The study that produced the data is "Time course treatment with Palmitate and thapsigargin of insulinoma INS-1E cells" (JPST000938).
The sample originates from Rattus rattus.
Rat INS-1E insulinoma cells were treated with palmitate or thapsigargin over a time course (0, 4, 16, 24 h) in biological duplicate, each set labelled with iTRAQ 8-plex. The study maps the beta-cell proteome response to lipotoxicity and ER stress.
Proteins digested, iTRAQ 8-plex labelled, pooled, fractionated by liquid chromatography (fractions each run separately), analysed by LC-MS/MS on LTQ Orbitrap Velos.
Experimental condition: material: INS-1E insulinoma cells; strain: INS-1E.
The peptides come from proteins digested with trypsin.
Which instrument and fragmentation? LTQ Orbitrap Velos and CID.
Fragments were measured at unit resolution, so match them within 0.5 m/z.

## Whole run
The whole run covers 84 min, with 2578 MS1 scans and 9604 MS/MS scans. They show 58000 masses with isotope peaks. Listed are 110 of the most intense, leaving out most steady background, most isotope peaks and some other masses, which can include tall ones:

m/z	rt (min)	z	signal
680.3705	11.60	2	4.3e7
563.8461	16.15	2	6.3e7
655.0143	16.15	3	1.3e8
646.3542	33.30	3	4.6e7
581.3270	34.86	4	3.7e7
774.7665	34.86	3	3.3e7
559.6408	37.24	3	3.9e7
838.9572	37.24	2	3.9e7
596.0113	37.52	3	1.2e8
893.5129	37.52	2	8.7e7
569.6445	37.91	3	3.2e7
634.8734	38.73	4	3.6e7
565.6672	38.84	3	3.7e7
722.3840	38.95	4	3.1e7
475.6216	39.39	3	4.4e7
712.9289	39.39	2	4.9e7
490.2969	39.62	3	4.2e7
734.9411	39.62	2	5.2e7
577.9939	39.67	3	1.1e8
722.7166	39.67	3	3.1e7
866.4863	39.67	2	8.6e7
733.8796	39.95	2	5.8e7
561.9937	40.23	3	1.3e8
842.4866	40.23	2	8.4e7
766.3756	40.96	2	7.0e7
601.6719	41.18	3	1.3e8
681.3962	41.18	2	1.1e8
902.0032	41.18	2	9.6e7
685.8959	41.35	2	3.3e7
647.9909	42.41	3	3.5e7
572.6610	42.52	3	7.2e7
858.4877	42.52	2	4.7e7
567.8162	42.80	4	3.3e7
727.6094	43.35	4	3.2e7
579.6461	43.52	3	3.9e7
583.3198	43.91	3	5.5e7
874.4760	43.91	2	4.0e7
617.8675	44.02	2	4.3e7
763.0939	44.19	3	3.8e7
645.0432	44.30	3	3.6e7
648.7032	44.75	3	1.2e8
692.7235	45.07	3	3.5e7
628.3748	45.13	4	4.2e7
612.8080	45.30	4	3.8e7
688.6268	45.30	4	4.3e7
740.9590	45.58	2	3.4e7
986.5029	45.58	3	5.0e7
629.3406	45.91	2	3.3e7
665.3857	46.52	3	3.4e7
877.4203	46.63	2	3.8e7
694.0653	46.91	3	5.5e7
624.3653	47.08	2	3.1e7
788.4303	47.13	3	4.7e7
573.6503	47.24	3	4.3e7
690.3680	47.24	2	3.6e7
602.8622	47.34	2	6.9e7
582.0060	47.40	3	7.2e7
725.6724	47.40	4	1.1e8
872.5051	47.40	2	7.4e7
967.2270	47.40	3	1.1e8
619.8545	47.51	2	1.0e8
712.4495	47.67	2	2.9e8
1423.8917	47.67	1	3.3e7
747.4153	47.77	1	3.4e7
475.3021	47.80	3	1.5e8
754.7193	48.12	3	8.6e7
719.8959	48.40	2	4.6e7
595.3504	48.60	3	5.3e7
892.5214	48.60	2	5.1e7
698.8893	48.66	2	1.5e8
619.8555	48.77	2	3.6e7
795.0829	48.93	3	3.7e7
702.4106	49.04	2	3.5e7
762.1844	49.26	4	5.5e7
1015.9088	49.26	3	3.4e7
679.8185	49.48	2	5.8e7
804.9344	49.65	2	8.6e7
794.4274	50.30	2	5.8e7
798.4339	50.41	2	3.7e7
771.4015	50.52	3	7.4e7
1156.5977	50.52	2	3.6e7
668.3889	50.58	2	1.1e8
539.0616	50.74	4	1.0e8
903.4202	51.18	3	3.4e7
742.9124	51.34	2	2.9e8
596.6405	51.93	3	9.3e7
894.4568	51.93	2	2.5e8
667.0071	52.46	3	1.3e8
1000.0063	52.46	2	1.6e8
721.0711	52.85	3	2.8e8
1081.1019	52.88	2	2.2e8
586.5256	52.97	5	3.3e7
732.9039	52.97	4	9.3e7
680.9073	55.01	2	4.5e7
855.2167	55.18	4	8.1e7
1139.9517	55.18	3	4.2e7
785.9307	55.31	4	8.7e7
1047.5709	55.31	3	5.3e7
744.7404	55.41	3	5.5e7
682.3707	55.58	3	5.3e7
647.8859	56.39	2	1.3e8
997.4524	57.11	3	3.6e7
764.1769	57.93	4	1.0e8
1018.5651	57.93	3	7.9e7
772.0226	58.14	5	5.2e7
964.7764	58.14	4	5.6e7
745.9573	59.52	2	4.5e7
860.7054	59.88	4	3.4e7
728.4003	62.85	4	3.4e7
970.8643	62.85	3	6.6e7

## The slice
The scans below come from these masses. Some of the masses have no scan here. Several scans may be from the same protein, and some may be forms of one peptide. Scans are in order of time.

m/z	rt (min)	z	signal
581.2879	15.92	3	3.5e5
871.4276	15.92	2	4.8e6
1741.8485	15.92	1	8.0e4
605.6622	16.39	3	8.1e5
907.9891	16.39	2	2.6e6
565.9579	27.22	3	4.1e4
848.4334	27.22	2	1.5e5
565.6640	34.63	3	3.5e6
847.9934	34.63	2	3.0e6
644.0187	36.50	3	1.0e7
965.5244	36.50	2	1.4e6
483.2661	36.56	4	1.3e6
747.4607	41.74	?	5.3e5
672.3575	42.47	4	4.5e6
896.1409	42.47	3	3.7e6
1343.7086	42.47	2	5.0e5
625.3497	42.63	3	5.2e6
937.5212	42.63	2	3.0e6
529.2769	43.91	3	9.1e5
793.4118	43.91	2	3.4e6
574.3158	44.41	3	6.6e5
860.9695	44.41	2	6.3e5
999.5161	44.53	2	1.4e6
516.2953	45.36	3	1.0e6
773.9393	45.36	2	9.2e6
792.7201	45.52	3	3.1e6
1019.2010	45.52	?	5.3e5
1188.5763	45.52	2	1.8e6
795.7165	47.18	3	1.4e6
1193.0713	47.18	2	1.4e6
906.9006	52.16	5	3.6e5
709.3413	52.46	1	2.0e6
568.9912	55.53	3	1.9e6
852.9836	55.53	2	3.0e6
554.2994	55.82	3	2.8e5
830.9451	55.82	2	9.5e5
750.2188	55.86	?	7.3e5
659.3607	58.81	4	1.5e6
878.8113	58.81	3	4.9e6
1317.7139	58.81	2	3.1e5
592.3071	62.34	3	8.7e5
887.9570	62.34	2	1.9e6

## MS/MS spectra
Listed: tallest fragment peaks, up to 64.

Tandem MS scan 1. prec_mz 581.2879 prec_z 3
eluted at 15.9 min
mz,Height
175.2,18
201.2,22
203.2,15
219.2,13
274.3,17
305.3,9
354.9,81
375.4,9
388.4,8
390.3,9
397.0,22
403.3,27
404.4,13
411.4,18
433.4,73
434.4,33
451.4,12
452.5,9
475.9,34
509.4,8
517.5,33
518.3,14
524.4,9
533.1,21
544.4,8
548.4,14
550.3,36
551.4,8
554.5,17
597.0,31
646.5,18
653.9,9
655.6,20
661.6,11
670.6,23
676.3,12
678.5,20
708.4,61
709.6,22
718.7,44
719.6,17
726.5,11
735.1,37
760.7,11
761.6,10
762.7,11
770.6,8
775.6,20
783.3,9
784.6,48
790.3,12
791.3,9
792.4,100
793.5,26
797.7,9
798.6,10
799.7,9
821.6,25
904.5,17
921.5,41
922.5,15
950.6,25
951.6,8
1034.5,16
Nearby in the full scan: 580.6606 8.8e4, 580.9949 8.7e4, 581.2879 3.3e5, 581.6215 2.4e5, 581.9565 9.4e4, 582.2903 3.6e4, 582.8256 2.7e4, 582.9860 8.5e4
Labelled peaks: y1 +R at 175.2; y2 +V at 274.3; y3 +E at 403.3; y4 +M[Oxidation] at 550.3; y5 +Q at 678.5; y6 +N at 792.4; y6^2 at 397.0; y7 +E at 921.5; y8 +L at 1034.5; y10^2 +QM[Oxidation] at 655.6; b1 +[iTRAQ8plex]-Q at 433.4; b3 +QM[Oxidation] at 708.4; b3^2 at 354.9; b4 +L at 821.6; b5 +E at 950.6; b5^2 at 475.9; b6^2 +N at 533.1; b7^2 +Q at 597.0; b8^2 +M[Oxidation] at 670.6; b9^2 +E at 735.1; b10^2 +V at 784.6; y7-NH3 at 904.5; b2-NH3 at 544.4; b8-H2O^2 at 661.6; b10-H2O^2 at 775.6; y4 M+1 at 551.4; b3 M+1 at 709.6; y6 M+1 at 793.5; y7 M+1 at 922.5; b5 M+1 at 951.6
Peptide: [iTRAQ8plex]-QQM[Oxidation]LENQM[Oxidation]EVR
Match confidence: confident

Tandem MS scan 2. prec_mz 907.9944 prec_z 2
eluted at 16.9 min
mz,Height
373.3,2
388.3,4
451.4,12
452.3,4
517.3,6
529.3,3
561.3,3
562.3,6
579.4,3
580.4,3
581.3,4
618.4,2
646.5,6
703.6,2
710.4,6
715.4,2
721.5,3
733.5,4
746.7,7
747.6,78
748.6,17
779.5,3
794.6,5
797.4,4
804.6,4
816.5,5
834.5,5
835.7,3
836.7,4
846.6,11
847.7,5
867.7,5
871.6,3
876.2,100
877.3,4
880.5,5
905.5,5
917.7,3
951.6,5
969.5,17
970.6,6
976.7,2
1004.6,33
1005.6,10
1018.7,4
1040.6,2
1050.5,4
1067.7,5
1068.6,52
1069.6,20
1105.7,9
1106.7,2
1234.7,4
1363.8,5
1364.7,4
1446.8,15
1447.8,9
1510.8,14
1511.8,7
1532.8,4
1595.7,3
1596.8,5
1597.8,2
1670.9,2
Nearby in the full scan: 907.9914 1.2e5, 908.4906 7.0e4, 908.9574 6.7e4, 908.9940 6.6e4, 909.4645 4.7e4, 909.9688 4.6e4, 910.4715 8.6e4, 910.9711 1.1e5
Labelled peaks: y1 +K[iTRAQ8plex] at 451.4; y2 +Q at 579.4; y4 +PA at 747.6; y5 +V at 846.6; y6 +A at 917.7; y7 +T at 1018.7; y8 +S at 1105.7; y10 +EE at 1363.8; b1 +[iTRAQ8plex]-M[Oxidation] at 452.3; b2 +E at 581.3; b3 +E at 710.4; b4 +S at 797.4; b6 +TA at 969.5; b7 +V at 1068.6; b10 +PAQ at 1364.7; y2-H2O at 561.3; y2-NH3 at 562.3; b4-H2O at 779.5; b5-H2O at 880.5; b6-H2O at 951.6; b7-H2O at 1050.5; a7 at 1040.6; y4 M+1 at 748.6; y5 M+1 at 847.7; b6 M+1 at 970.6; b7 M+1 at 1069.6; y8 M+1 at 1106.7
Peptide: [iTRAQ8plex]-M[Oxidation]EESTAVPAQK[iTRAQ8plex]
Match confidence: confident

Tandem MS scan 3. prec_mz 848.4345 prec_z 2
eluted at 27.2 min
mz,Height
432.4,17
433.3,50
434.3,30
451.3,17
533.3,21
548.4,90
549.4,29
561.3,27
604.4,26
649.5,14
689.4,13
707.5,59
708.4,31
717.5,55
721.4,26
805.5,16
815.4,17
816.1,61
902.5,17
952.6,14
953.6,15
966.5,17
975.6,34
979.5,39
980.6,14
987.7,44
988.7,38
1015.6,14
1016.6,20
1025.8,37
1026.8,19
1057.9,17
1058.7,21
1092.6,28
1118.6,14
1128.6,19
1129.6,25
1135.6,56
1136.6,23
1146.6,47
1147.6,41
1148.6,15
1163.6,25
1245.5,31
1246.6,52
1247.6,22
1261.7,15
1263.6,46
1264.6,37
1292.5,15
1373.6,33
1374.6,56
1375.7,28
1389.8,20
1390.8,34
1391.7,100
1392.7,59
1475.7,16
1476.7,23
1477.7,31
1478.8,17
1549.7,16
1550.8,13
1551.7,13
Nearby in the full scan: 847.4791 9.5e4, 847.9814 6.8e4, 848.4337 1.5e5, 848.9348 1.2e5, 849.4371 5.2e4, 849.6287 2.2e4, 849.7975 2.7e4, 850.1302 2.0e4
Labelled peaks: y4 at 432.4; y5 +T at 533.3; y6 +A at 604.4; y7 +L at 717.5; y9 +EE at 975.6; y10 +C[Carbamidomethyl] at 1135.6; y11 +Q at 1263.6; b1 +[iTRAQ8plex]-Q at 433.3; b2 +Q at 561.3; b3 +C[Carbamidomethyl] at 721.4; b5 +EE at 979.5; b6 +L at 1092.6; b7 +A at 1163.6; y10-NH3 at 1118.6; b7-NH3 at 1146.6; b8-H2O or y11-NH3 at 1246.6; b5 M+1 at 980.6; y10 M+1 at 1136.6; b7-NH3 M+1 at 1147.6
Peptide: [iTRAQ8plex]-QQC[Carbamidomethyl]EELATGTVR
Match confidence: confident

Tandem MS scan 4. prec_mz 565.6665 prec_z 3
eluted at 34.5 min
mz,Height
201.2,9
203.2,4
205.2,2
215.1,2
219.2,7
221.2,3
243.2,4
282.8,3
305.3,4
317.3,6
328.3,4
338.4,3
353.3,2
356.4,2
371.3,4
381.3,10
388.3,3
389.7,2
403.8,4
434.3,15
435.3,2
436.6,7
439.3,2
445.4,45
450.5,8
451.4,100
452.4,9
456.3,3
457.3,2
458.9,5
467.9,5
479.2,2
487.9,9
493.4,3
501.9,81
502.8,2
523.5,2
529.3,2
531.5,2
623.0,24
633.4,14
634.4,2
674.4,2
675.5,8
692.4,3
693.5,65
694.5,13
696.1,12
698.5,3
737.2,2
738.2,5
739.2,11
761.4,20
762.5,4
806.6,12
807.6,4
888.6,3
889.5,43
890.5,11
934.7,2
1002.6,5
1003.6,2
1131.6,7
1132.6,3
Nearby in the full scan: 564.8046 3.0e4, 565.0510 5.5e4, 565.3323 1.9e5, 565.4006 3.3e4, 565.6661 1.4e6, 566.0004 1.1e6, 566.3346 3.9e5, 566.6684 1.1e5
Labelled peaks: y1 +K[iTRAQ8plex] at 451.4; y2^2 +L at 282.8; y3 +E at 693.5; y4 +I at 806.6; y4^2 at 403.8; y5 +Q at 934.7; y5^2 at 467.9; b1 +[iTRAQ8plex]-E at 434.3; b3 +QA at 633.4; b4 +Q at 761.4; b4^2 at 381.3; b5 +Q at 889.5; b5^2 at 445.4; b6 +I at 1002.6; b6^2 at 501.9; b7 +E at 1131.6; b8^2 +L at 623.0; y3-H2O at 675.5; b1 M+1 at 435.3; y1 M+1 at 452.4; b3 M+1 at 634.4; y3 M+1 at 694.5; b4 M+1 at 762.5; y4 M+1 at 807.6; b5 M+1 at 890.5; b6 M+1 at 1003.6; b7 M+1 at 1132.6
Peptide: [iTRAQ8plex]-EQAQQIELK[iTRAQ8plex]
Match confidence: confident

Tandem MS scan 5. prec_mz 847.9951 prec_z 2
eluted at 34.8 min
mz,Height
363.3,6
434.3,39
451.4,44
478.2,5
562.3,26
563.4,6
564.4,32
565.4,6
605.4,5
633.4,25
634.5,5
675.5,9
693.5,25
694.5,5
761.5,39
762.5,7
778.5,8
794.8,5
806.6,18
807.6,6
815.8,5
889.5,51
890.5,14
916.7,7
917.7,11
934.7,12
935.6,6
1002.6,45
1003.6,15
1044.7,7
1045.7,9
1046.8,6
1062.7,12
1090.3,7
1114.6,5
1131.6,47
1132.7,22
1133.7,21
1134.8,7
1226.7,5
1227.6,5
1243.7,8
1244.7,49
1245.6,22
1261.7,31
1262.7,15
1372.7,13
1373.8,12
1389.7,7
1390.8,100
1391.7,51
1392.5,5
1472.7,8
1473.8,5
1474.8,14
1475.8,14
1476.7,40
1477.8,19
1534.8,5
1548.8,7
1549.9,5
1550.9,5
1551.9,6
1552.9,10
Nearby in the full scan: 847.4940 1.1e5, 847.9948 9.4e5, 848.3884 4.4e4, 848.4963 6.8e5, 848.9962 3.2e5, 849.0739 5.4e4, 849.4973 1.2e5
Same neutral mass as scan 4, in a different charge state and at about the same time. The peaks in common include scan 4's b4, b5, b6, b7, y1, y3, y4 and y5.
Labelled peaks: y1 +K[iTRAQ8plex] at 451.4; y2 +L at 564.4; y3 +E at 693.5; y4 +I at 806.6; y5 +Q at 934.7; y6 +Q at 1062.7; y7 +A at 1133.7; y8 +Q at 1261.7; b1 +[iTRAQ8plex]-E at 434.3; b2 +Q at 562.3; b3 +A at 633.4; b4 +Q at 761.5; b5 +Q at 889.5; b6 +I at 1002.6; b7 +E at 1131.6; b8 +L at 1244.7; y3-H2O at 675.5; y5-H2O at 916.7; y5-NH3 at 917.7; y6-H2O at 1044.7; y6-NH3 at 1045.7; y8-H2O at 1243.7; b7-NH3 at 1114.6; b8-H2O at 1226.7; b8-NH3 at 1227.6; a3 at 605.4; b2 M+1 at 563.4; y2 M+1 at 565.4; b3 M+1 at 634.5; y3 M+1 at 694.5; b4 M+1 at 762.5; y4 M+1 at 807.6; b5 M+1 at 890.5; y5 M+1 at 935.6; b6 M+1 at 1003.6; y6-NH3 M+1 at 1046.8; b7 M+1 at 1132.7; y7 M+1 at 1134.8; b8 M+1 at 1245.6; y8 M+1 at 1262.7
Peptide: [iTRAQ8plex]-EQAQQIELK[iTRAQ8plex]
Match confidence: confident

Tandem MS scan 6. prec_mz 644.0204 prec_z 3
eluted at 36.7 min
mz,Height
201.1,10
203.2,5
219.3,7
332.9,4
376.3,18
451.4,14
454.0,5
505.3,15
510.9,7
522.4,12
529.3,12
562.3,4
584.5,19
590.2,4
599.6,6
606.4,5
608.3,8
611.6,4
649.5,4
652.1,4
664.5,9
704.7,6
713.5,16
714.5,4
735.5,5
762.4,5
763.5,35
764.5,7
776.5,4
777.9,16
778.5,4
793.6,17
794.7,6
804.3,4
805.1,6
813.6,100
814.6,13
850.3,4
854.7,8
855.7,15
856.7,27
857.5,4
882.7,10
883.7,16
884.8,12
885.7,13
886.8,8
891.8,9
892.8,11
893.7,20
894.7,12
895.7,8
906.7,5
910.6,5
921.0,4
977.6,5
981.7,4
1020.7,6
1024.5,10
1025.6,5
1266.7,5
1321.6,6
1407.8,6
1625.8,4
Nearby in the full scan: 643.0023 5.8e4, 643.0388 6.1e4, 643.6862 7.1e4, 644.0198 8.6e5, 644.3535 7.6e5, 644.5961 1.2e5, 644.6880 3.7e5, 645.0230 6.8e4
Labelled peaks: y3 +K[iTRAQ8plex]GR at 664.5; y3^2 at 332.9; y4 +E at 793.6; y5 +I at 906.7; y5^2 at 454.0; y6 +N at 1020.7; y6^2 at 510.9; y7^2 +F at 584.5; y9^2 +EE at 713.5; y10^2 +E at 777.9; b1 +[iTRAQ8plex]-A at 376.3; b2 +E at 505.3; b4 +EE at 763.5; b5 +F at 910.6; b6 +N at 1024.5; b8 +IE at 1266.7; b9^2 +K[iTRAQ8plex] at 850.3; y4-NH3 at 776.5; y9-H2O at 1407.8; a3 at 606.4; a4 at 735.5; b4 M+1 at 764.5; y4 M+1 at 794.7; b6 M+1 at 1025.6
Peptide: [iTRAQ8plex]-AEEEFNIEK[iTRAQ8plex]GR
Match confidence: confident

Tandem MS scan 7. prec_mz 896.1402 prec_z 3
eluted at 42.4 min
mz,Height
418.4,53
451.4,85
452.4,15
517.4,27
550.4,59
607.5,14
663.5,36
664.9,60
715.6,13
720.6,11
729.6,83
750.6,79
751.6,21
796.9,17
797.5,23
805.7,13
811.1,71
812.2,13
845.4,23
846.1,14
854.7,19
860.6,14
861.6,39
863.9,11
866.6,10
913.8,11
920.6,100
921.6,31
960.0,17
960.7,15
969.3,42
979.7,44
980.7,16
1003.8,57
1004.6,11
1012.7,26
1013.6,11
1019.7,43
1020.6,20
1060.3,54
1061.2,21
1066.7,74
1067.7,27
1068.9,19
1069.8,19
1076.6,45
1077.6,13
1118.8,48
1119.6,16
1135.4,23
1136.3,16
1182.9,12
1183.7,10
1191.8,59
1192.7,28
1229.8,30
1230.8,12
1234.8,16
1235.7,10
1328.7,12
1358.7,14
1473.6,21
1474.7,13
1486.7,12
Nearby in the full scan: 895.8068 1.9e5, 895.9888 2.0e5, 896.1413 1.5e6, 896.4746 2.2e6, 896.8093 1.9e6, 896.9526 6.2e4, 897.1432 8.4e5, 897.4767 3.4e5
Labelled peaks: y1 +K[iTRAQ8plex] at 451.4; y2 +V at 550.4; y3 +L at 663.5; y4 +S at 750.6; y6 +TQ at 979.7; y7 +S at 1066.7; y8 +Y at 1229.8; y9 +E at 1358.7; y18^2 at 1135.4; b1 +[iTRAQ8plex]-I at 418.4; b2 +V at 517.4; b6 at 920.6; b7 +V at 1019.7; b8 +G at 1076.6; b9^2 +H at 607.5; b10 +D at 1328.7; b10^2 at 664.9; b11^2 +E at 729.6; b12^2 +Y at 811.1; b13^2 +S at 854.7; b15^2 +TQ at 969.3; b16^2 +S at 1012.7; b18^2 +LV at 1118.8; y5-H2O at 860.6; y5-NH3 at 861.6; b11-H2O^2 at 720.6; b15-H2O^2 at 960.0; b16-H2O^2 at 1003.8; b17-H2O^2 at 1060.3; y1 M+1 at 452.4; y4 M+1 at 751.6; b6 M+1 at 921.6; y6 M+1 at 980.7; b7 M+1 at 1020.6; y7 M+1 at 1067.7; b8 M+1 at 1077.6; y8 M+1 at 1230.8
Peptide: [iTRAQ8plex]-IVSSNDVGHDEYSTQSLVK[iTRAQ8plex]
Match confidence: confident

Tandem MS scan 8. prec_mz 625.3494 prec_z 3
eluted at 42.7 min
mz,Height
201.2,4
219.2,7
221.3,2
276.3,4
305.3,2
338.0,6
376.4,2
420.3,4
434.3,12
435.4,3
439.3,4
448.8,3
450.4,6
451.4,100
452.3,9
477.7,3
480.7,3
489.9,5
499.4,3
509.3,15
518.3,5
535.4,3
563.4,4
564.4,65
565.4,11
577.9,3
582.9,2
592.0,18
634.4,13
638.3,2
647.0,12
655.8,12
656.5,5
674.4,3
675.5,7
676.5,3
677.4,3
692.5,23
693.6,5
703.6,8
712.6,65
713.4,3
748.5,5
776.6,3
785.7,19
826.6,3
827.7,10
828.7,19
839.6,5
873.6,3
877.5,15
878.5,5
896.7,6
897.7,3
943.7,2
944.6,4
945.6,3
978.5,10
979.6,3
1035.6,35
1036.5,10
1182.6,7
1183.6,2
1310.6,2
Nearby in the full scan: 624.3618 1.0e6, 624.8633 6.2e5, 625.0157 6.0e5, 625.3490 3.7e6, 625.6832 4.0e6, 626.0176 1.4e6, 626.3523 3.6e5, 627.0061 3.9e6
Labelled peaks: y1 +K[iTRAQ8plex] at 451.4; y2 +L at 564.4; y3 +Q at 692.5; y4 +F at 839.6; y4^2 at 420.3; y5 +G at 896.7; y5^2 at 448.8; y6^2 +T at 499.4; b1 +[iTRAQ8plex]-E at 434.3; b2 +T at 535.4; b3 +V at 634.4; b4 +N at 748.5; b5 +E at 877.5; b5^2 at 439.3; b6 +T at 978.5; b6^2 at 489.9; b7 +G at 1035.6; b8 +F at 1182.6; b8^2 at 592.0; b9 +Q at 1310.6; b9^2 at 655.8; b10^2 +L at 712.6; y3-NH3 at 675.5; b7-H2O^2 at 509.3; b8-H2O^2 at 582.9; b9-H2O^2 at 647.0; b1 M+1 at 435.4; y1 M+1 at 452.3; y2 M+1 at 565.4; y3-NH3 M+1 at 676.5; y3 M+1 at 693.6; b5 M+1 at 878.5; y5 M+1 at 897.7; b7 M+1 at 1036.5; b8 M+1 at 1183.6
Peptide: [iTRAQ8plex]-ETVNETGFQLK[iTRAQ8plex]
Match confidence: confident

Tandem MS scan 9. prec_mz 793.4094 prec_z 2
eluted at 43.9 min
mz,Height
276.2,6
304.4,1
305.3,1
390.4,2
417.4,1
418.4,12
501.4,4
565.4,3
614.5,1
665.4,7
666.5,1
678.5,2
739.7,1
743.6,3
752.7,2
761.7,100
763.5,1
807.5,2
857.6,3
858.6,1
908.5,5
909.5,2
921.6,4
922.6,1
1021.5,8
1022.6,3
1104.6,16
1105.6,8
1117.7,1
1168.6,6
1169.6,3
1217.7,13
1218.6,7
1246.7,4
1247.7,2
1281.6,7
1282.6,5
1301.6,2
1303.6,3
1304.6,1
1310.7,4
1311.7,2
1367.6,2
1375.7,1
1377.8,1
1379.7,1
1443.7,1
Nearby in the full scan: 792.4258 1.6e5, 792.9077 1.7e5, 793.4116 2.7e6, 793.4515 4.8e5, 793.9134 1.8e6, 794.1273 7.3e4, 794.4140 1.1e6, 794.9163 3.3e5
Labelled peaks: y2 +TR at 276.2; y5 +PYE at 665.4; y7 +EN at 908.5; y8 +I at 1021.5; y9 +M[Oxidation] at 1168.6; b1 +[iTRAQ8plex]-L at 418.4; b2 +M[Oxidation] at 565.4; b3 +I at 678.5; b4 +E at 807.5; b5 +N at 921.6; b8 +PYE at 1310.7; a1 at 390.4; y5 M+1 at 666.5; y7 M+1 at 909.5; b5 M+1 at 922.6; y8 M+1 at 1022.6; y9 M+1 at 1169.6; b8 M+1 at 1311.7
Peptide: [iTRAQ8plex]-LM[Oxidation]IENPYETR
Match confidence: confident

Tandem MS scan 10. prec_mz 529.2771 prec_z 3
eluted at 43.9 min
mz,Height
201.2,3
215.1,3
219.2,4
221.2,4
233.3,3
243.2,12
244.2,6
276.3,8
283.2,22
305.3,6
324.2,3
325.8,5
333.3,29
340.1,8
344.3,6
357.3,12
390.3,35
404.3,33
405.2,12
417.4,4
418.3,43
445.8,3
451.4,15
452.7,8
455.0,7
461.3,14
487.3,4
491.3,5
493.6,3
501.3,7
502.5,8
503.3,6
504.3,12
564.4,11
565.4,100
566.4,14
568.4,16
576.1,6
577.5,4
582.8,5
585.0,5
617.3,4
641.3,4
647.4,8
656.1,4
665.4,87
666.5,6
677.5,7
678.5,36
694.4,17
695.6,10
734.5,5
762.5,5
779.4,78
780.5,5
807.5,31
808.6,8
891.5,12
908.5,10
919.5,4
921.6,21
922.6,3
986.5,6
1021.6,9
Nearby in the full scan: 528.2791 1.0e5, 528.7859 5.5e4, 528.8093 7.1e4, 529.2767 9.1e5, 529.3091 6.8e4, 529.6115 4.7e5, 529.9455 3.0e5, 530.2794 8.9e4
The same neutral mass as scan 9, at another charge and at about the same time. Shared peaks include scan 9's b2, b3, b4, b5, y2, y5, y7 and y8.
Labelled peaks: y2 +TR at 276.3; y4 +YE at 568.4; y5 +P at 665.4; y5^2 at 333.3; y6 +N at 779.4; y6^2 at 390.3; y7 +E at 908.5; y7^2 at 455.0; y8 +I at 1021.6; y9^2 +M[Oxidation] at 585.0; b1 +[iTRAQ8plex]-L at 418.3; b2 +M[Oxidation] at 565.4; b2^2 at 283.2; b3 +I at 678.5; b4 +E at 807.5; b4^2 at 404.3; b5 +N at 921.6; b5^2 at 461.3; b8^2 +PYE at 656.1; y7-NH3 at 891.5; b2 M+1 at 566.4; y5 M+1 at 666.5; y6 M+1 at 780.5; b4 M+1 at 808.6; b5 M+1 at 922.6
Peptide: [iTRAQ8plex]-LM[Oxidation]IENPYETR
Match confidence: confident

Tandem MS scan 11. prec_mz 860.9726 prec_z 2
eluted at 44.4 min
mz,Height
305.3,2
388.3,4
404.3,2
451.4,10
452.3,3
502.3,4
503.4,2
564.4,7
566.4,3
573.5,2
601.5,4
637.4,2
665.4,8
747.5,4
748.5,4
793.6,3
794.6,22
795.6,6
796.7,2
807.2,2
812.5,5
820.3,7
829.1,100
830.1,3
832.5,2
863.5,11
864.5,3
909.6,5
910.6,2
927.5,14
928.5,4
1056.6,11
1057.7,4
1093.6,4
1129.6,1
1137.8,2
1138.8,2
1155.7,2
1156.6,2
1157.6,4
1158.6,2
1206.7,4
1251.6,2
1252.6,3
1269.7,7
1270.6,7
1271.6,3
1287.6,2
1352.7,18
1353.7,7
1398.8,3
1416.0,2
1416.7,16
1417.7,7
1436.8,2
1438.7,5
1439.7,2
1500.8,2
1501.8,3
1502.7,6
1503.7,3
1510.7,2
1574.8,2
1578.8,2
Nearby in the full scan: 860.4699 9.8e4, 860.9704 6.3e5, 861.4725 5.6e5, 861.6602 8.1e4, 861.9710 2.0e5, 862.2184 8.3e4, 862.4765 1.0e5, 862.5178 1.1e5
Labelled peaks: y1 +K[iTRAQ8plex] at 451.4; y2 +L at 564.4; y4 +TE at 794.6; y6 +FD at 1056.6; y7 +V at 1155.7; y8 +N at 1269.7; b1 +[iTRAQ8plex]-M[Oxidation] at 452.3; b2 +N at 566.4; b3 +V at 665.4; b4 +F at 812.5; b5 +D at 927.5; b7 +TE at 1157.6; a3 at 637.4; y4 M+1 at 795.6; b5 M+1 at 928.5; y6 M+1 at 1057.7; y7 M+1 at 1156.6; b7 M+1 at 1158.6
Peptide: [iTRAQ8plex]-M[Oxidation]NVFDTELK[iTRAQ8plex]
Match confidence: confident

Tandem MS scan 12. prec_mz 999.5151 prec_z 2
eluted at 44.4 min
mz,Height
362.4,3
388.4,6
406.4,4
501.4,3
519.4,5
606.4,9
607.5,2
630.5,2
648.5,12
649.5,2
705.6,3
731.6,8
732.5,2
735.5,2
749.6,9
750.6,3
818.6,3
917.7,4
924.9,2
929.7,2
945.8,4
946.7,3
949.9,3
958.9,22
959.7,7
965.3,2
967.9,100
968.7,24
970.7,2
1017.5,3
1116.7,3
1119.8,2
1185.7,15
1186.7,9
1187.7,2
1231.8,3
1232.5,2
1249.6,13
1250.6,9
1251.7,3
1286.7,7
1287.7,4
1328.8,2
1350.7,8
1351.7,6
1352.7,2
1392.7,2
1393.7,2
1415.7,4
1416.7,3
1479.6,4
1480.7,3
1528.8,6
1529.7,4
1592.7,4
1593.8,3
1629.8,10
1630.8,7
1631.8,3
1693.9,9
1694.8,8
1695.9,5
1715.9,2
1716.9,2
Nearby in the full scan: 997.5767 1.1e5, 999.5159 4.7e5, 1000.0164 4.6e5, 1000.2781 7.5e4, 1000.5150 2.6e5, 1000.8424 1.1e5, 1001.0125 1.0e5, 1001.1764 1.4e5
Labelled peaks: y5 at 606.4; y6 +E at 735.5; y11 at 1249.6; y12 +T at 1350.7; b1 +[iTRAQ8plex]-T at 406.4; b2 +L at 519.4; b3 +E at 648.5; b4 +T at 749.6; b6 +PA at 917.7; b8 +AQ at 1116.7; b10 +M[Oxidation]E at 1392.7; y11-H2O at 1231.8; y11-NH3 at 1232.5; b2-H2O at 501.4; b3-H2O at 630.5; b4-H2O at 731.6; b7-H2O at 970.7; a5 at 818.6; y5 M+1 at 607.5; b3 M+1 at 649.5; b4-H2O M+1 at 732.5; b4 M+1 at 750.6; y11 M+1 at 1250.6; y12 M+1 at 1351.7; b10 M+1 at 1393.7
Peptide: [iTRAQ8plex]-TLETPAAQM[Oxidation]EGFLNR
Match confidence: confident

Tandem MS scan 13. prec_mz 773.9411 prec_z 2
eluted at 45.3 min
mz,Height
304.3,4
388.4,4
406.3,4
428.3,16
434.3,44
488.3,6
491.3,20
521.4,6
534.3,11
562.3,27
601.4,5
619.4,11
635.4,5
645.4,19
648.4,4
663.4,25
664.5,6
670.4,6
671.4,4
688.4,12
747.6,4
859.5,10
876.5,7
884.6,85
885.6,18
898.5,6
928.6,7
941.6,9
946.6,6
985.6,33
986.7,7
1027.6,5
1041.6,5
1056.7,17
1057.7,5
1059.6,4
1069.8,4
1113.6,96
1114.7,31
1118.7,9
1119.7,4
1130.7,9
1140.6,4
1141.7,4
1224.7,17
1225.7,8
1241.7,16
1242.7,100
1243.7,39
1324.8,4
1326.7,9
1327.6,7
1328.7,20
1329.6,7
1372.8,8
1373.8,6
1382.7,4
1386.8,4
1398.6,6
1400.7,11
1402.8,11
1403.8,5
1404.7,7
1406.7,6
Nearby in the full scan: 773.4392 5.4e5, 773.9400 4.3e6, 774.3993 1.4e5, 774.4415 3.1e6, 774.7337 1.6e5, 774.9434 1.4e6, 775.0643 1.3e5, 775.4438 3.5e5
Labelled peaks: y2 +ER at 304.3; y4 +AL at 488.3; y5 +L at 601.4; y6 +S at 688.4; y8 +PV at 884.6; y9 +T at 985.6; y10 +A at 1056.7; y11 +G at 1113.6; b1 +[iTRAQ8plex]-E at 434.3; b2 +G at 491.3; b3 +A at 562.3; b4 +T at 663.4; b6 +PV at 859.5; b7 +S at 946.6; b8 +L at 1059.6; b9 +A at 1130.7; b11 +LE at 1372.8; y6-H2O at 670.4; b4-H2O at 645.4; b7-H2O at 928.6; b8-H2O at 1041.6; a1 at 406.3; a3 at 534.3; a4 at 635.4; b4 M+1 at 664.5; y8 M+1 at 885.6; y9 M+1 at 986.7; y10 M+1 at 1057.7; y11 M+1 at 1114.7; b11 M+1 at 1373.8
Peptide: [iTRAQ8plex]-EGATPVSLALER
Match confidence: confident

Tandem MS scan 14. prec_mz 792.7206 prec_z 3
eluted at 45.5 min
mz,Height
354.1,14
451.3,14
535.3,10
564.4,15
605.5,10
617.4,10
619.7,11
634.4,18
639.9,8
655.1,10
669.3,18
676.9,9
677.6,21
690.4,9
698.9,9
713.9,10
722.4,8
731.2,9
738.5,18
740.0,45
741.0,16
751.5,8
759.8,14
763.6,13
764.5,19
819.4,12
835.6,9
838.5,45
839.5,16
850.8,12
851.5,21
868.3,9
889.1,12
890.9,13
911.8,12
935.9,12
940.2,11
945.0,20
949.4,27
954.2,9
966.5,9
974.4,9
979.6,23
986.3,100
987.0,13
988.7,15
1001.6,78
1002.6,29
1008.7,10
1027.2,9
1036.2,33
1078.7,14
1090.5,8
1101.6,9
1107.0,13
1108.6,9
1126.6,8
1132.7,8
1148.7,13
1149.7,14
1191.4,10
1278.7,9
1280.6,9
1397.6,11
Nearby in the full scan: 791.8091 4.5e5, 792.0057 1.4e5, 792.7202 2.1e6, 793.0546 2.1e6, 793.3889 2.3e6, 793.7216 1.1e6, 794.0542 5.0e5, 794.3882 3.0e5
Labelled peaks: y5 at 617.4; y7 +SM[Oxidation] at 851.5; y8 +Q at 979.6; y9 +M[Oxidation] at 1126.6; y15^2 at 850.8; b2 +[iTRAQ8plex]-C[Carbamidomethyl]V at 564.4; b3 +L at 677.6; b5 +SA at 835.6; b7 +NE at 1078.7; b8 +A at 1149.7; b11^2 +TM[Oxidation]Q at 763.6; b14^2 +SM[Oxidation]E at 945.0; b15^2 +S at 988.7; b17^2 +LL at 1101.6; y9-H2O at 1108.6; b10-H2O^2 at 690.4; b16-H2O^2 at 1036.2; y6 or b4 at 764.5
Peptide: [iTRAQ8plex]-C[Carbamidomethyl]VLSANEATM[Oxidation]QSM[Oxidation]ESLLR
Match confidence: confident

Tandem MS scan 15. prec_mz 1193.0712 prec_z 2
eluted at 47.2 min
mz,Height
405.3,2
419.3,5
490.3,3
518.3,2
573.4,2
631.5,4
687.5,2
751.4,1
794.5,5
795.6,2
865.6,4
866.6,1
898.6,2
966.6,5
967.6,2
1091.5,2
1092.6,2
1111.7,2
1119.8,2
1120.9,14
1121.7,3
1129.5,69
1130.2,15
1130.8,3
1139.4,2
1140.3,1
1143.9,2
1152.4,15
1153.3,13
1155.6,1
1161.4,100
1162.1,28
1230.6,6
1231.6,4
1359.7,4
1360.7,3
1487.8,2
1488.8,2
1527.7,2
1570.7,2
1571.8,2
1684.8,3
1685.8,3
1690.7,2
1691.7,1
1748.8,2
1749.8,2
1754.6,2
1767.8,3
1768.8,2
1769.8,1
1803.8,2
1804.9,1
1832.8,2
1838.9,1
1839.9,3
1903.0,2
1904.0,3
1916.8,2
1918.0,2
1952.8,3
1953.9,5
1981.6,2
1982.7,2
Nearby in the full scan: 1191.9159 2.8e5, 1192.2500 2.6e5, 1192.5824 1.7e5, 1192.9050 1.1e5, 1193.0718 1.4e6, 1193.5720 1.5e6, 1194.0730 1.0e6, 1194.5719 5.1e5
Labelled peaks: y3 +ETR at 405.3; y4 +I at 518.3; y5 +L at 631.5; y6 +Y at 794.5; y7 +A at 865.6; y8 +T at 966.6; y9 +Y at 1129.5; y10 +T at 1230.6; y11 +E at 1359.7; y12 +Q at 1487.8; b1 +[iTRAQ8plex]-N at 419.3; b2 +A at 490.3; b4 +M[Oxidation]N at 751.4; b7 +M[Oxidation]QE at 1155.6; a13 at 1839.9; y6 M+1 at 795.6; y7 M+1 at 866.6; y8 M+1 at 967.6; y10 M+1 at 1231.6; y11 M+1 at 1360.7; y12 M+1 at 1488.8
Peptide: [iTRAQ8plex]-NAM[Oxidation]NM[Oxidation]QETYTAYLIETR
Match confidence: confident

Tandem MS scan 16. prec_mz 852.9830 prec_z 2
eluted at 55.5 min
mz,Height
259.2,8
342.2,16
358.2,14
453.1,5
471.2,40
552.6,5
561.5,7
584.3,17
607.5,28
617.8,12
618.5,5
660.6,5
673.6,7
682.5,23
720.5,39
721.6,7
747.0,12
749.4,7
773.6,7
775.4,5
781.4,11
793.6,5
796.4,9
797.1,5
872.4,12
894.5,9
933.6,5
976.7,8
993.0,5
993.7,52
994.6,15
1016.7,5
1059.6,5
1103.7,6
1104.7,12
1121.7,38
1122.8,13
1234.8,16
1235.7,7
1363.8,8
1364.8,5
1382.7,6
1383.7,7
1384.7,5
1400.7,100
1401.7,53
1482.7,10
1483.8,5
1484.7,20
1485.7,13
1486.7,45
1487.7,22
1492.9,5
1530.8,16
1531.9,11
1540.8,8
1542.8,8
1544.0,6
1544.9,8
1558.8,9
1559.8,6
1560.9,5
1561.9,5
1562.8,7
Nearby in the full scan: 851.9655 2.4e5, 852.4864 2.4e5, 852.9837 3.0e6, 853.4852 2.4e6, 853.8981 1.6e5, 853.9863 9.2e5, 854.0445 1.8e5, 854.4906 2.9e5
Labelled peaks: y2 +K[iTRAQ8plex]R at 607.5; y3 +I at 720.5; y5 +C[Carbamidomethyl]I at 993.7; y6 +Q at 1121.7; y6^2 at 561.5; y7 +L at 1234.8; y7^2 at 617.8; y8 +E at 1363.8; y8^2 at 682.5; y9 +E at 1492.9; y9^2 at 747.0; y10^2 +V at 796.4; b3 +[Acetyl]-AVE at 342.2; b4 +E at 471.2; b5 +L at 584.3; b7 +QC[Carbamidomethyl] at 872.4; b10 +IIK[iTRAQ8plex] at 1530.8; y5-NH3 at 976.7; y6-H2O at 1103.7; y6-NH3 at 1104.7; b4-H2O at 453.1; y3 M+1 at 721.6; y5 M+1 at 994.6; y6 M+1 at 1122.8; y7 M+1 at 1235.7; y8 M+1 at 1364.8; b10 M+1 at 1531.9
Peptide: [Acetyl]-AVEELQC[Carbamidomethyl]IIK[iTRAQ8plex]R
Match confidence: confident

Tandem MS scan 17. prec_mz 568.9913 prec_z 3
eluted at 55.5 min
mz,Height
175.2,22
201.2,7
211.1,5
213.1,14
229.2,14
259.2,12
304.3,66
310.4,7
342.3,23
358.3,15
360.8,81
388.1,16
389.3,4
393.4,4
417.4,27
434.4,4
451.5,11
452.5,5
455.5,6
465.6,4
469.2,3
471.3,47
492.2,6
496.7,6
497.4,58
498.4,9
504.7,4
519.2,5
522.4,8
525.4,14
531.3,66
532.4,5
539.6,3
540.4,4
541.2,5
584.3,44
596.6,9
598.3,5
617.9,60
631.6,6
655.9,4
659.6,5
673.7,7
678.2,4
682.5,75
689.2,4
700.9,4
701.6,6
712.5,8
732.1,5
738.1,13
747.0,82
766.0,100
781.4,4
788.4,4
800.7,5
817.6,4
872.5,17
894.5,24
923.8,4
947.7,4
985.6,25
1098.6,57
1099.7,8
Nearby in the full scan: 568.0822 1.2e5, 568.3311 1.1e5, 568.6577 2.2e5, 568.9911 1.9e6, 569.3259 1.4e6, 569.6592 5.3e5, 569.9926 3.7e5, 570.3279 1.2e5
The same neutral mass as scan 16, in a different charge state and at about the same time. The peaks in common include scan 16's b3, b4, b5, b7, y7^2, y8^2 and y9^2.
Labelled peaks: y1 +R at 175.2; y2^2 +K[iTRAQ8plex] at 304.3; y3^2 +I at 360.8; y4^2 +I at 417.4; y5^2 +C[Carbamidomethyl] at 497.4; y7^2 +LQ at 617.9; y8^2 +E at 682.5; y9^2 +E at 747.0; y10^3 +V at 531.3; b2 +[Acetyl]-AV at 213.1; b3 +E at 342.3; b4 +E at 471.3; b5 +L at 584.3; b6 +Q at 712.5; b7 +C[Carbamidomethyl] at 872.5; b8 +I at 985.6; b9 +I at 1098.6; b10^2 +K[iTRAQ8plex] at 766.0; y9-H2O^2 at 738.1; b9 M+1 at 1099.7
Peptide: [Acetyl]-AVEELQC[Carbamidomethyl]IIK[iTRAQ8plex]R
Match confidence: confident

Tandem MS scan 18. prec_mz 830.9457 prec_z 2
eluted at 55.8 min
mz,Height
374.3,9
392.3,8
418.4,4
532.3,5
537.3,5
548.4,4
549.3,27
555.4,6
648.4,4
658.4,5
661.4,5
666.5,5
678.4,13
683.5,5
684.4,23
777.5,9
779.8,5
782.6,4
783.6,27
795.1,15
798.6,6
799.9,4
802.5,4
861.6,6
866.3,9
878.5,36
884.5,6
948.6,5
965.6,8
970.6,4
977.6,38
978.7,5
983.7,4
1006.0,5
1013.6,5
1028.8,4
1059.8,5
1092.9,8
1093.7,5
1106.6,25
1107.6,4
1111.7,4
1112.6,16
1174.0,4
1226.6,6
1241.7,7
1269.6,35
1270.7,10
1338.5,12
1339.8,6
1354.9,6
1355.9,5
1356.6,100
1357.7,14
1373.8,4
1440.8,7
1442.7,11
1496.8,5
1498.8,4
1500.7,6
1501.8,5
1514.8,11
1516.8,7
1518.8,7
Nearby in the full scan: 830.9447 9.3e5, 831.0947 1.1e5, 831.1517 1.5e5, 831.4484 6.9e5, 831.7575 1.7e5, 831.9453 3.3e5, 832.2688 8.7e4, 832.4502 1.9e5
Labelled peaks: y4 at 549.3; y5 +E at 678.4; y6 +V at 777.5; y7 +T at 878.5; y8 +V at 977.6; y9 +E at 1106.6; y10 +Y at 1269.6; b1 +[iTRAQ8plex]-S at 392.3; b2 +Y at 555.4; b3 +E at 684.4; b4 +V at 783.6; b5 +T at 884.5; b7 +VE at 1112.6; b8 +N at 1226.6; b9 +F at 1373.8; y4-NH3 at 532.3; y5-NH3 at 661.4; b2-H2O at 537.3; b3-H2O at 666.5; b6-H2O at 965.6; b9-NH3 at 1356.6; y8 M+1 at 978.7; y9 M+1 at 1107.6; y10 M+1 at 1270.7; b9-NH3 M+1 at 1357.7
Peptide: [iTRAQ8plex]-SYEVTVENFLR
Match confidence: confident

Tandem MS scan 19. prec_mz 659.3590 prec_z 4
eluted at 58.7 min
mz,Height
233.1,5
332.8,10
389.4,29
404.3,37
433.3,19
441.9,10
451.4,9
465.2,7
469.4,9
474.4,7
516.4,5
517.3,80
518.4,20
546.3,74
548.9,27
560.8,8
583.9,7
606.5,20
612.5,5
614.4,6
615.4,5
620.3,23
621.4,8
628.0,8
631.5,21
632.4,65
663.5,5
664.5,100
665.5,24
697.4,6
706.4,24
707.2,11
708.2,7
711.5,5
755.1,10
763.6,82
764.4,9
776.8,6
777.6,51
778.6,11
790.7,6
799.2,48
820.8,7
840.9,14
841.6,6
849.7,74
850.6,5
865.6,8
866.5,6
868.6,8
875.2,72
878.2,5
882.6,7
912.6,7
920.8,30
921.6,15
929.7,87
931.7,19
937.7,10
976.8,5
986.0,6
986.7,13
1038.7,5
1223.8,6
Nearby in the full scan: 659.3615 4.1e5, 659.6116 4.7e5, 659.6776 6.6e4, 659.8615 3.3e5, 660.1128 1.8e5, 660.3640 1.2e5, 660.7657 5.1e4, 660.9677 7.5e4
Labelled peaks: y7 at 882.6; y7^2 at 441.9; y9^2 +TI at 548.9; y10^2 +D at 606.5; y12^2 +VT at 706.4; y13^2 +N at 763.6; y14^2 +A at 799.2; y15^2 +T at 849.7; y16^2 +C[Carbamidomethyl] at 929.7; y16^3 at 620.3; y17^2 +I at 986.0; b1 +[iTRAQ8plex]-V at 404.3; b2 +L at 517.3; b3 +F at 664.5; b4 +I at 777.6; b4^2 at 389.4; b5 +C[Carbamidomethyl] at 937.7; b5^2 at 469.4; b8 +TAN at 1223.8; y12-H2O^2 at 697.4; y15-NH3^2 or y15-H2O^2 at 840.9; b2 M+1 at 518.4; b3 M+1 at 665.5; b4 M+1 at 778.6
Peptide: [iTRAQ8plex]-VLFIC[Carbamidomethyl]TANVTDTIPEPLRDR
Match confidence: confident

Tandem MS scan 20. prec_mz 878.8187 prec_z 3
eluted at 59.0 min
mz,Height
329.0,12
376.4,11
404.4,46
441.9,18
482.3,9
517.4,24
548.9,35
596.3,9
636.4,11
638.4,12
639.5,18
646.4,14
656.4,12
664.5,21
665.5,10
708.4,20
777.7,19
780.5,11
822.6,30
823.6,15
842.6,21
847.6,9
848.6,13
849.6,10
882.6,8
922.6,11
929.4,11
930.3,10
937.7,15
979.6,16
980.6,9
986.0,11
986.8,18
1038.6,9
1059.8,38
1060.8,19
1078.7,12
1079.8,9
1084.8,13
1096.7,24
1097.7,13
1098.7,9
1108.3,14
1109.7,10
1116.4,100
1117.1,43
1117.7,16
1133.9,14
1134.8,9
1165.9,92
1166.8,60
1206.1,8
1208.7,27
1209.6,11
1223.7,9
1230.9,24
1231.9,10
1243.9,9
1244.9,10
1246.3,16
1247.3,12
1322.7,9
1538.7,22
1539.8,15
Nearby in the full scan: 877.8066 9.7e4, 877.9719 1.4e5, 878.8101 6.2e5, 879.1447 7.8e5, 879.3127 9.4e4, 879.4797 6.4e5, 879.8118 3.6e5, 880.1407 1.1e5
Same neutral mass as scan 19, in a different charge state and at about the same time. The peaks in common include that scan's b4, b5, b8, y7, y7^2, y9^2, y16^2 and y17^2.
Labelled peaks: y5 at 656.4; y5^2 at 329.0; y7 +PE at 882.6; y7^2 at 441.9; y9 +TI at 1096.7; y9^2 at 548.9; y16^2 at 929.4; y17^2 +I at 986.0; y18^2 +F at 1059.8; y19^2 +L at 1116.4; b1 +[iTRAQ8plex]-V at 404.4; b2 +L at 517.4; b3 +F at 664.5; b4 +I at 777.7; b5 +C[Carbamidomethyl] at 937.7; b7 +TA at 1109.7; b8 +N at 1223.7; b9 +V at 1322.7; b11 +TD at 1538.7; b19^2 at 1230.9; y5-H2O at 638.4; y5-NH3 at 639.5; y9-H2O at 1078.7; b3-H2O at 646.4; a1 at 376.4; a3 at 636.4; b6 or b16^2 at 1038.6; b3 M+1 at 665.5; y9-H2O M+1 at 1079.8; y9 M+1 at 1097.7; b11 M+1 at 1539.8
Peptide: [iTRAQ8plex]-VLFIC[Carbamidomethyl]TANVTDTIPEPLRDR
Match confidence: fairly confident

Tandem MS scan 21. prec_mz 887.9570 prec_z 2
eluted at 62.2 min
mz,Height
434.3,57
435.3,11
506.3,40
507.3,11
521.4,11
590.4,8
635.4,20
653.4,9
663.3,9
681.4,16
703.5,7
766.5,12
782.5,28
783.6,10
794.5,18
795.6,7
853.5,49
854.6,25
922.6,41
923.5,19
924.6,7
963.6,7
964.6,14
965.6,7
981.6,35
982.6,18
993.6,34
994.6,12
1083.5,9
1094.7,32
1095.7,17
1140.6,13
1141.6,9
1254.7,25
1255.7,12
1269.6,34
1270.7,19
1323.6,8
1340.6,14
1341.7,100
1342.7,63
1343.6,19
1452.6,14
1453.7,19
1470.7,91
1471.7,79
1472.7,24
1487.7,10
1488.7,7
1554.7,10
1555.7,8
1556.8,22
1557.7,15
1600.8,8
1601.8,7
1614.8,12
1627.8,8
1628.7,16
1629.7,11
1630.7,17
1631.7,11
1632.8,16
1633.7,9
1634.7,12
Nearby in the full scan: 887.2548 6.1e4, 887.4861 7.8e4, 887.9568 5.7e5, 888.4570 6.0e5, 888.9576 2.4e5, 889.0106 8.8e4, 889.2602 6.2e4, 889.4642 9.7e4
Labelled peaks: y3 +FLR at 435.3; y4 +A at 506.3; y5 +E at 635.4; y6 +F at 782.5; y7 +A at 853.5; y8 +Q at 981.6; y9 +L at 1094.7; y10 +C[Carbamidomethyl] at 1254.7; y11 +S at 1341.7; b1 +[iTRAQ8plex]-E at 434.3; b2 +S at 521.4; b3 +C[Carbamidomethyl] at 681.4; b4 +L at 794.5; b5 +Q at 922.6; b6 +A at 993.6; b7 +F at 1140.6; b8 +E at 1269.6; b9 +A at 1340.6; b10 +F at 1487.7; b11 +L at 1600.8; y8-H2O at 963.6; b3-H2O at 663.3; b10-NH3 at 1470.7; a3 at 653.4; a4 at 766.5; y4 M+1 at 507.3; y6 M+1 at 783.6; b4 M+1 at 795.6; y7 M+1 at 854.6; b5 M+1 at 923.5; y8 M+1 at 982.6; b6 M+1 at 994.6; y9 M+1 at 1095.7; b7 M+1 at 1141.6; y10 M+1 at 1255.7; b8 M+1 at 1270.7; y11 M+1 at 1342.7; b10-NH3 M+1 at 1471.7; b10 M+1 at 1488.7; b11 M+1 at 1601.8
Peptide: [iTRAQ8plex]-ESC[Carbamidomethyl]LQAFEAFLR
Match confidence: confident

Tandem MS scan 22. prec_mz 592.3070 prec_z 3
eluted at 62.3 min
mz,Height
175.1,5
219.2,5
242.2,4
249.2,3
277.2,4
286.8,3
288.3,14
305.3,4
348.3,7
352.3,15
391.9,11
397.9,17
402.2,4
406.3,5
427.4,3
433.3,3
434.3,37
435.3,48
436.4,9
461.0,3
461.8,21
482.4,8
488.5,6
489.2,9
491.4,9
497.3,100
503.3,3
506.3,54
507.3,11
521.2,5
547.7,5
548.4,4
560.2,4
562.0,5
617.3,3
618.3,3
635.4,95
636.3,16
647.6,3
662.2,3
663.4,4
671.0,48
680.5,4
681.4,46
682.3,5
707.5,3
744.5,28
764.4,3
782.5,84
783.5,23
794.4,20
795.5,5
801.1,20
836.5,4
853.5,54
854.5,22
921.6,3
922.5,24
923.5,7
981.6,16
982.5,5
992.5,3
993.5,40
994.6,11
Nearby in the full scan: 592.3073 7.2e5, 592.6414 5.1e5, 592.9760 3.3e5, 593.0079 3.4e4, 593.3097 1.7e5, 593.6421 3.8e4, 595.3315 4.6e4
The same neutral mass as scan 21, in a different charge state and at about the same time. Recurring here: that scan's b5, b6, y3, y4, y5, y6, y7 and y8.
Labelled peaks: y1 +R at 175.1; y2 +L at 288.3; y3 +F at 435.3; y4 +A at 506.3; y5 +E at 635.4; y6 +F at 782.5; y6^2 at 391.9; y7 +A at 853.5; y7^2 at 427.4; y8 +Q at 981.6; y8^2 at 491.4; b1 +[iTRAQ8plex]-E at 434.3; b2 +S at 521.2; b3 +C[Carbamidomethyl] at 681.4; b4 +L at 794.4; b4^2 at 397.9; b5 +Q at 922.5; b5^2 at 461.8; b6 +A at 993.5; b6^2 at 497.3; b9^2 +FEA at 671.0; b10^2 +F at 744.5; b11^2 +L at 801.1; y5-H2O at 617.3; y6-H2O at 764.4; y7-NH3 at 836.5; y8-H2O^2 at 482.4; b2-H2O at 503.3; a1 at 406.3; y3 M+1 at 436.4; y4 M+1 at 507.3; y5 M+1 at 636.3; b3 M+1 at 682.3; y6 M+1 at 783.5; b4 M+1 at 795.5; y7 M+1 at 854.5; b5 M+1 at 923.5; y8 M+1 at 982.5; b6 M+1 at 994.6
Peptide: [iTRAQ8plex]-ESC[Carbamidomethyl]LQAFEAFLR
Match confidence: confident

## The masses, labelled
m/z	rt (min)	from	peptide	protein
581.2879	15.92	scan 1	[iTRAQ8plex]-QQM[Oxidation]LENQM[Oxidation]EVR	Sptbn1
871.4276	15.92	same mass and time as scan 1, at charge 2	[iTRAQ8plex]-QQM[Oxidation]LENQM[Oxidation]EVR	Sptbn1
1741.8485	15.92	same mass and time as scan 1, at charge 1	[iTRAQ8plex]-QQM[Oxidation]LENQM[Oxidation]EVR	Sptbn1
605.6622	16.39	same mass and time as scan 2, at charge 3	[iTRAQ8plex]-M[Oxidation]EESTAVPAQK[iTRAQ8plex]	Pitrm1
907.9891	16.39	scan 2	[iTRAQ8plex]-M[Oxidation]EESTAVPAQK[iTRAQ8plex]	Pitrm1
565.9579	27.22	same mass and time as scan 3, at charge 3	[iTRAQ8plex]-QQC[Carbamidomethyl]EELATGTVR	Snx4
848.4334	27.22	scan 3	[iTRAQ8plex]-QQC[Carbamidomethyl]EELATGTVR	Snx4
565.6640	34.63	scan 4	[iTRAQ8plex]-EQAQQIELK[iTRAQ8plex]	Pitrm1
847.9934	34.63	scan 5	[iTRAQ8plex]-EQAQQIELK[iTRAQ8plex]	Pitrm1
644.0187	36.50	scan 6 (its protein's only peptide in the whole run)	[iTRAQ8plex]-AEEEFNIEK[iTRAQ8plex]GR	Atp6v1e1 (rests on one peptide)
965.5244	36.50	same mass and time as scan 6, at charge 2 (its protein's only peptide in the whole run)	[iTRAQ8plex]-AEEEFNIEK[iTRAQ8plex]GR	Atp6v1e1 (rests on one peptide)
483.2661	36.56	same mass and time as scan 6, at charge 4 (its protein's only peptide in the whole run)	[iTRAQ8plex]-AEEEFNIEK[iTRAQ8plex]GR	Atp6v1e1 (rests on one peptide)
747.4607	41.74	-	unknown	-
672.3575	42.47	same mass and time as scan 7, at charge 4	[iTRAQ8plex]-IVSSNDVGHDEYSTQSLVK[iTRAQ8plex]	Sptbn1
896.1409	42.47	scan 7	[iTRAQ8plex]-IVSSNDVGHDEYSTQSLVK[iTRAQ8plex]	Sptbn1
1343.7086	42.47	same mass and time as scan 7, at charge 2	[iTRAQ8plex]-IVSSNDVGHDEYSTQSLVK[iTRAQ8plex]	Sptbn1
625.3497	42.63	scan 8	[iTRAQ8plex]-ETVNETGFQLK[iTRAQ8plex]	Snx4
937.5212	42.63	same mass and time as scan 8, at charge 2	[iTRAQ8plex]-ETVNETGFQLK[iTRAQ8plex]	Snx4
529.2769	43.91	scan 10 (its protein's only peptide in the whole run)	[iTRAQ8plex]-LM[Oxidation]IENPYETR	Unc119b (rests on one peptide)
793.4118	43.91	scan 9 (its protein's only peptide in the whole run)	[iTRAQ8plex]-LM[Oxidation]IENPYETR	Unc119b (rests on one peptide)
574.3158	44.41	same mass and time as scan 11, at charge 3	[iTRAQ8plex]-M[Oxidation]NVFDTELK[iTRAQ8plex]	Atp2a2
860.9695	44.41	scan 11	[iTRAQ8plex]-M[Oxidation]NVFDTELK[iTRAQ8plex]	Atp2a2
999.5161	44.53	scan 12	[iTRAQ8plex]-TLETPAAQM[Oxidation]EGFLNR	Sptbn1
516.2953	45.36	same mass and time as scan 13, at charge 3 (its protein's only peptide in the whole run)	[iTRAQ8plex]-EGATPVSLALER	Akap13 (rests on one peptide)
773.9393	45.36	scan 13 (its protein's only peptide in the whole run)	[iTRAQ8plex]-EGATPVSLALER	Akap13 (rests on one peptide)
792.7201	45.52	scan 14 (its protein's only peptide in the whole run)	[iTRAQ8plex]-C[Carbamidomethyl]VLSANEATM[Oxidation]QSM[Oxidation]ESLLR	Pde4dip (rests on one peptide)
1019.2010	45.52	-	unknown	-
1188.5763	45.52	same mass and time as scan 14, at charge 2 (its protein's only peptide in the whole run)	[iTRAQ8plex]-C[Carbamidomethyl]VLSANEATM[Oxidation]QSM[Oxidation]ESLLR	Pde4dip (rests on one peptide)
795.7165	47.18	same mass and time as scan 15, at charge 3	[iTRAQ8plex]-NAM[Oxidation]NM[Oxidation]QETYTAYLIETR	Snx4
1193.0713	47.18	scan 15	[iTRAQ8plex]-NAM[Oxidation]NM[Oxidation]QETYTAYLIETR	Snx4
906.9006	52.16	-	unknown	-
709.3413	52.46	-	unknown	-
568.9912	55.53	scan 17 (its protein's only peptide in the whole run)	[Acetyl]-AVEELQC[Carbamidomethyl]IIK[iTRAQ8plex]R	Glmn (rests on one peptide)
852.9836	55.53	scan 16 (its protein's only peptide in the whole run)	[Acetyl]-AVEELQC[Carbamidomethyl]IIK[iTRAQ8plex]R	Glmn (rests on one peptide)
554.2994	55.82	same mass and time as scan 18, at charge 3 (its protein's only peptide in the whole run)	[iTRAQ8plex]-SYEVTVENFLR	Pigk (rests on one peptide)
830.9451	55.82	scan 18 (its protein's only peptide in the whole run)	[iTRAQ8plex]-SYEVTVENFLR	Pigk (rests on one peptide)
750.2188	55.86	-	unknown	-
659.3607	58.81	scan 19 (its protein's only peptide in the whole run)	[iTRAQ8plex]-VLFIC[Carbamidomethyl]TANVTDTIPEPLRDR	Lonp1 (rests on one peptide)
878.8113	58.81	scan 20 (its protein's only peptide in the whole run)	[iTRAQ8plex]-VLFIC[Carbamidomethyl]TANVTDTIPEPLRDR	Lonp1 (rests on one peptide)
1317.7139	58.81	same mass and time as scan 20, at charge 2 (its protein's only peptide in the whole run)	[iTRAQ8plex]-VLFIC[Carbamidomethyl]TANVTDTIPEPLRDR	Lonp1 (rests on one peptide)
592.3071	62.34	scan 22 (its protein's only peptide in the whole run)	[iTRAQ8plex]-ESC[Carbamidomethyl]LQAFEAFLR	Cand2 (rests on one peptide)
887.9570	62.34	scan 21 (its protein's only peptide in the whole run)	[iTRAQ8plex]-ESC[Carbamidomethyl]LQAFEAFLR	Cand2 (rests on one peptide)

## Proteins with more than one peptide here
- Scans 1, 7 and 12: 3 peptides of Spectrin beta chain (Sptbn1, A6JQC5, Rattus norvegicus). These scans cover residues 766-784, 1422-1432 and 2191-2205 of its 2363 residues.
- Scans 2, 4 and 5: 2 peptides of Presequence protease, mitochondrial (Pitrm1, A0A0G2K6D5, Rattus norvegicus). These scans cover residues 290-300 and 633-641 of its 1035 residues.
- Scans 3, 8 and 15: 3 peptides of Sorting nexin-4 (Snx4, A0A8I6AAD8, Rattus norvegicus). These scans cover residues 72-88, 189-199 and 340-351 of its 461 residues.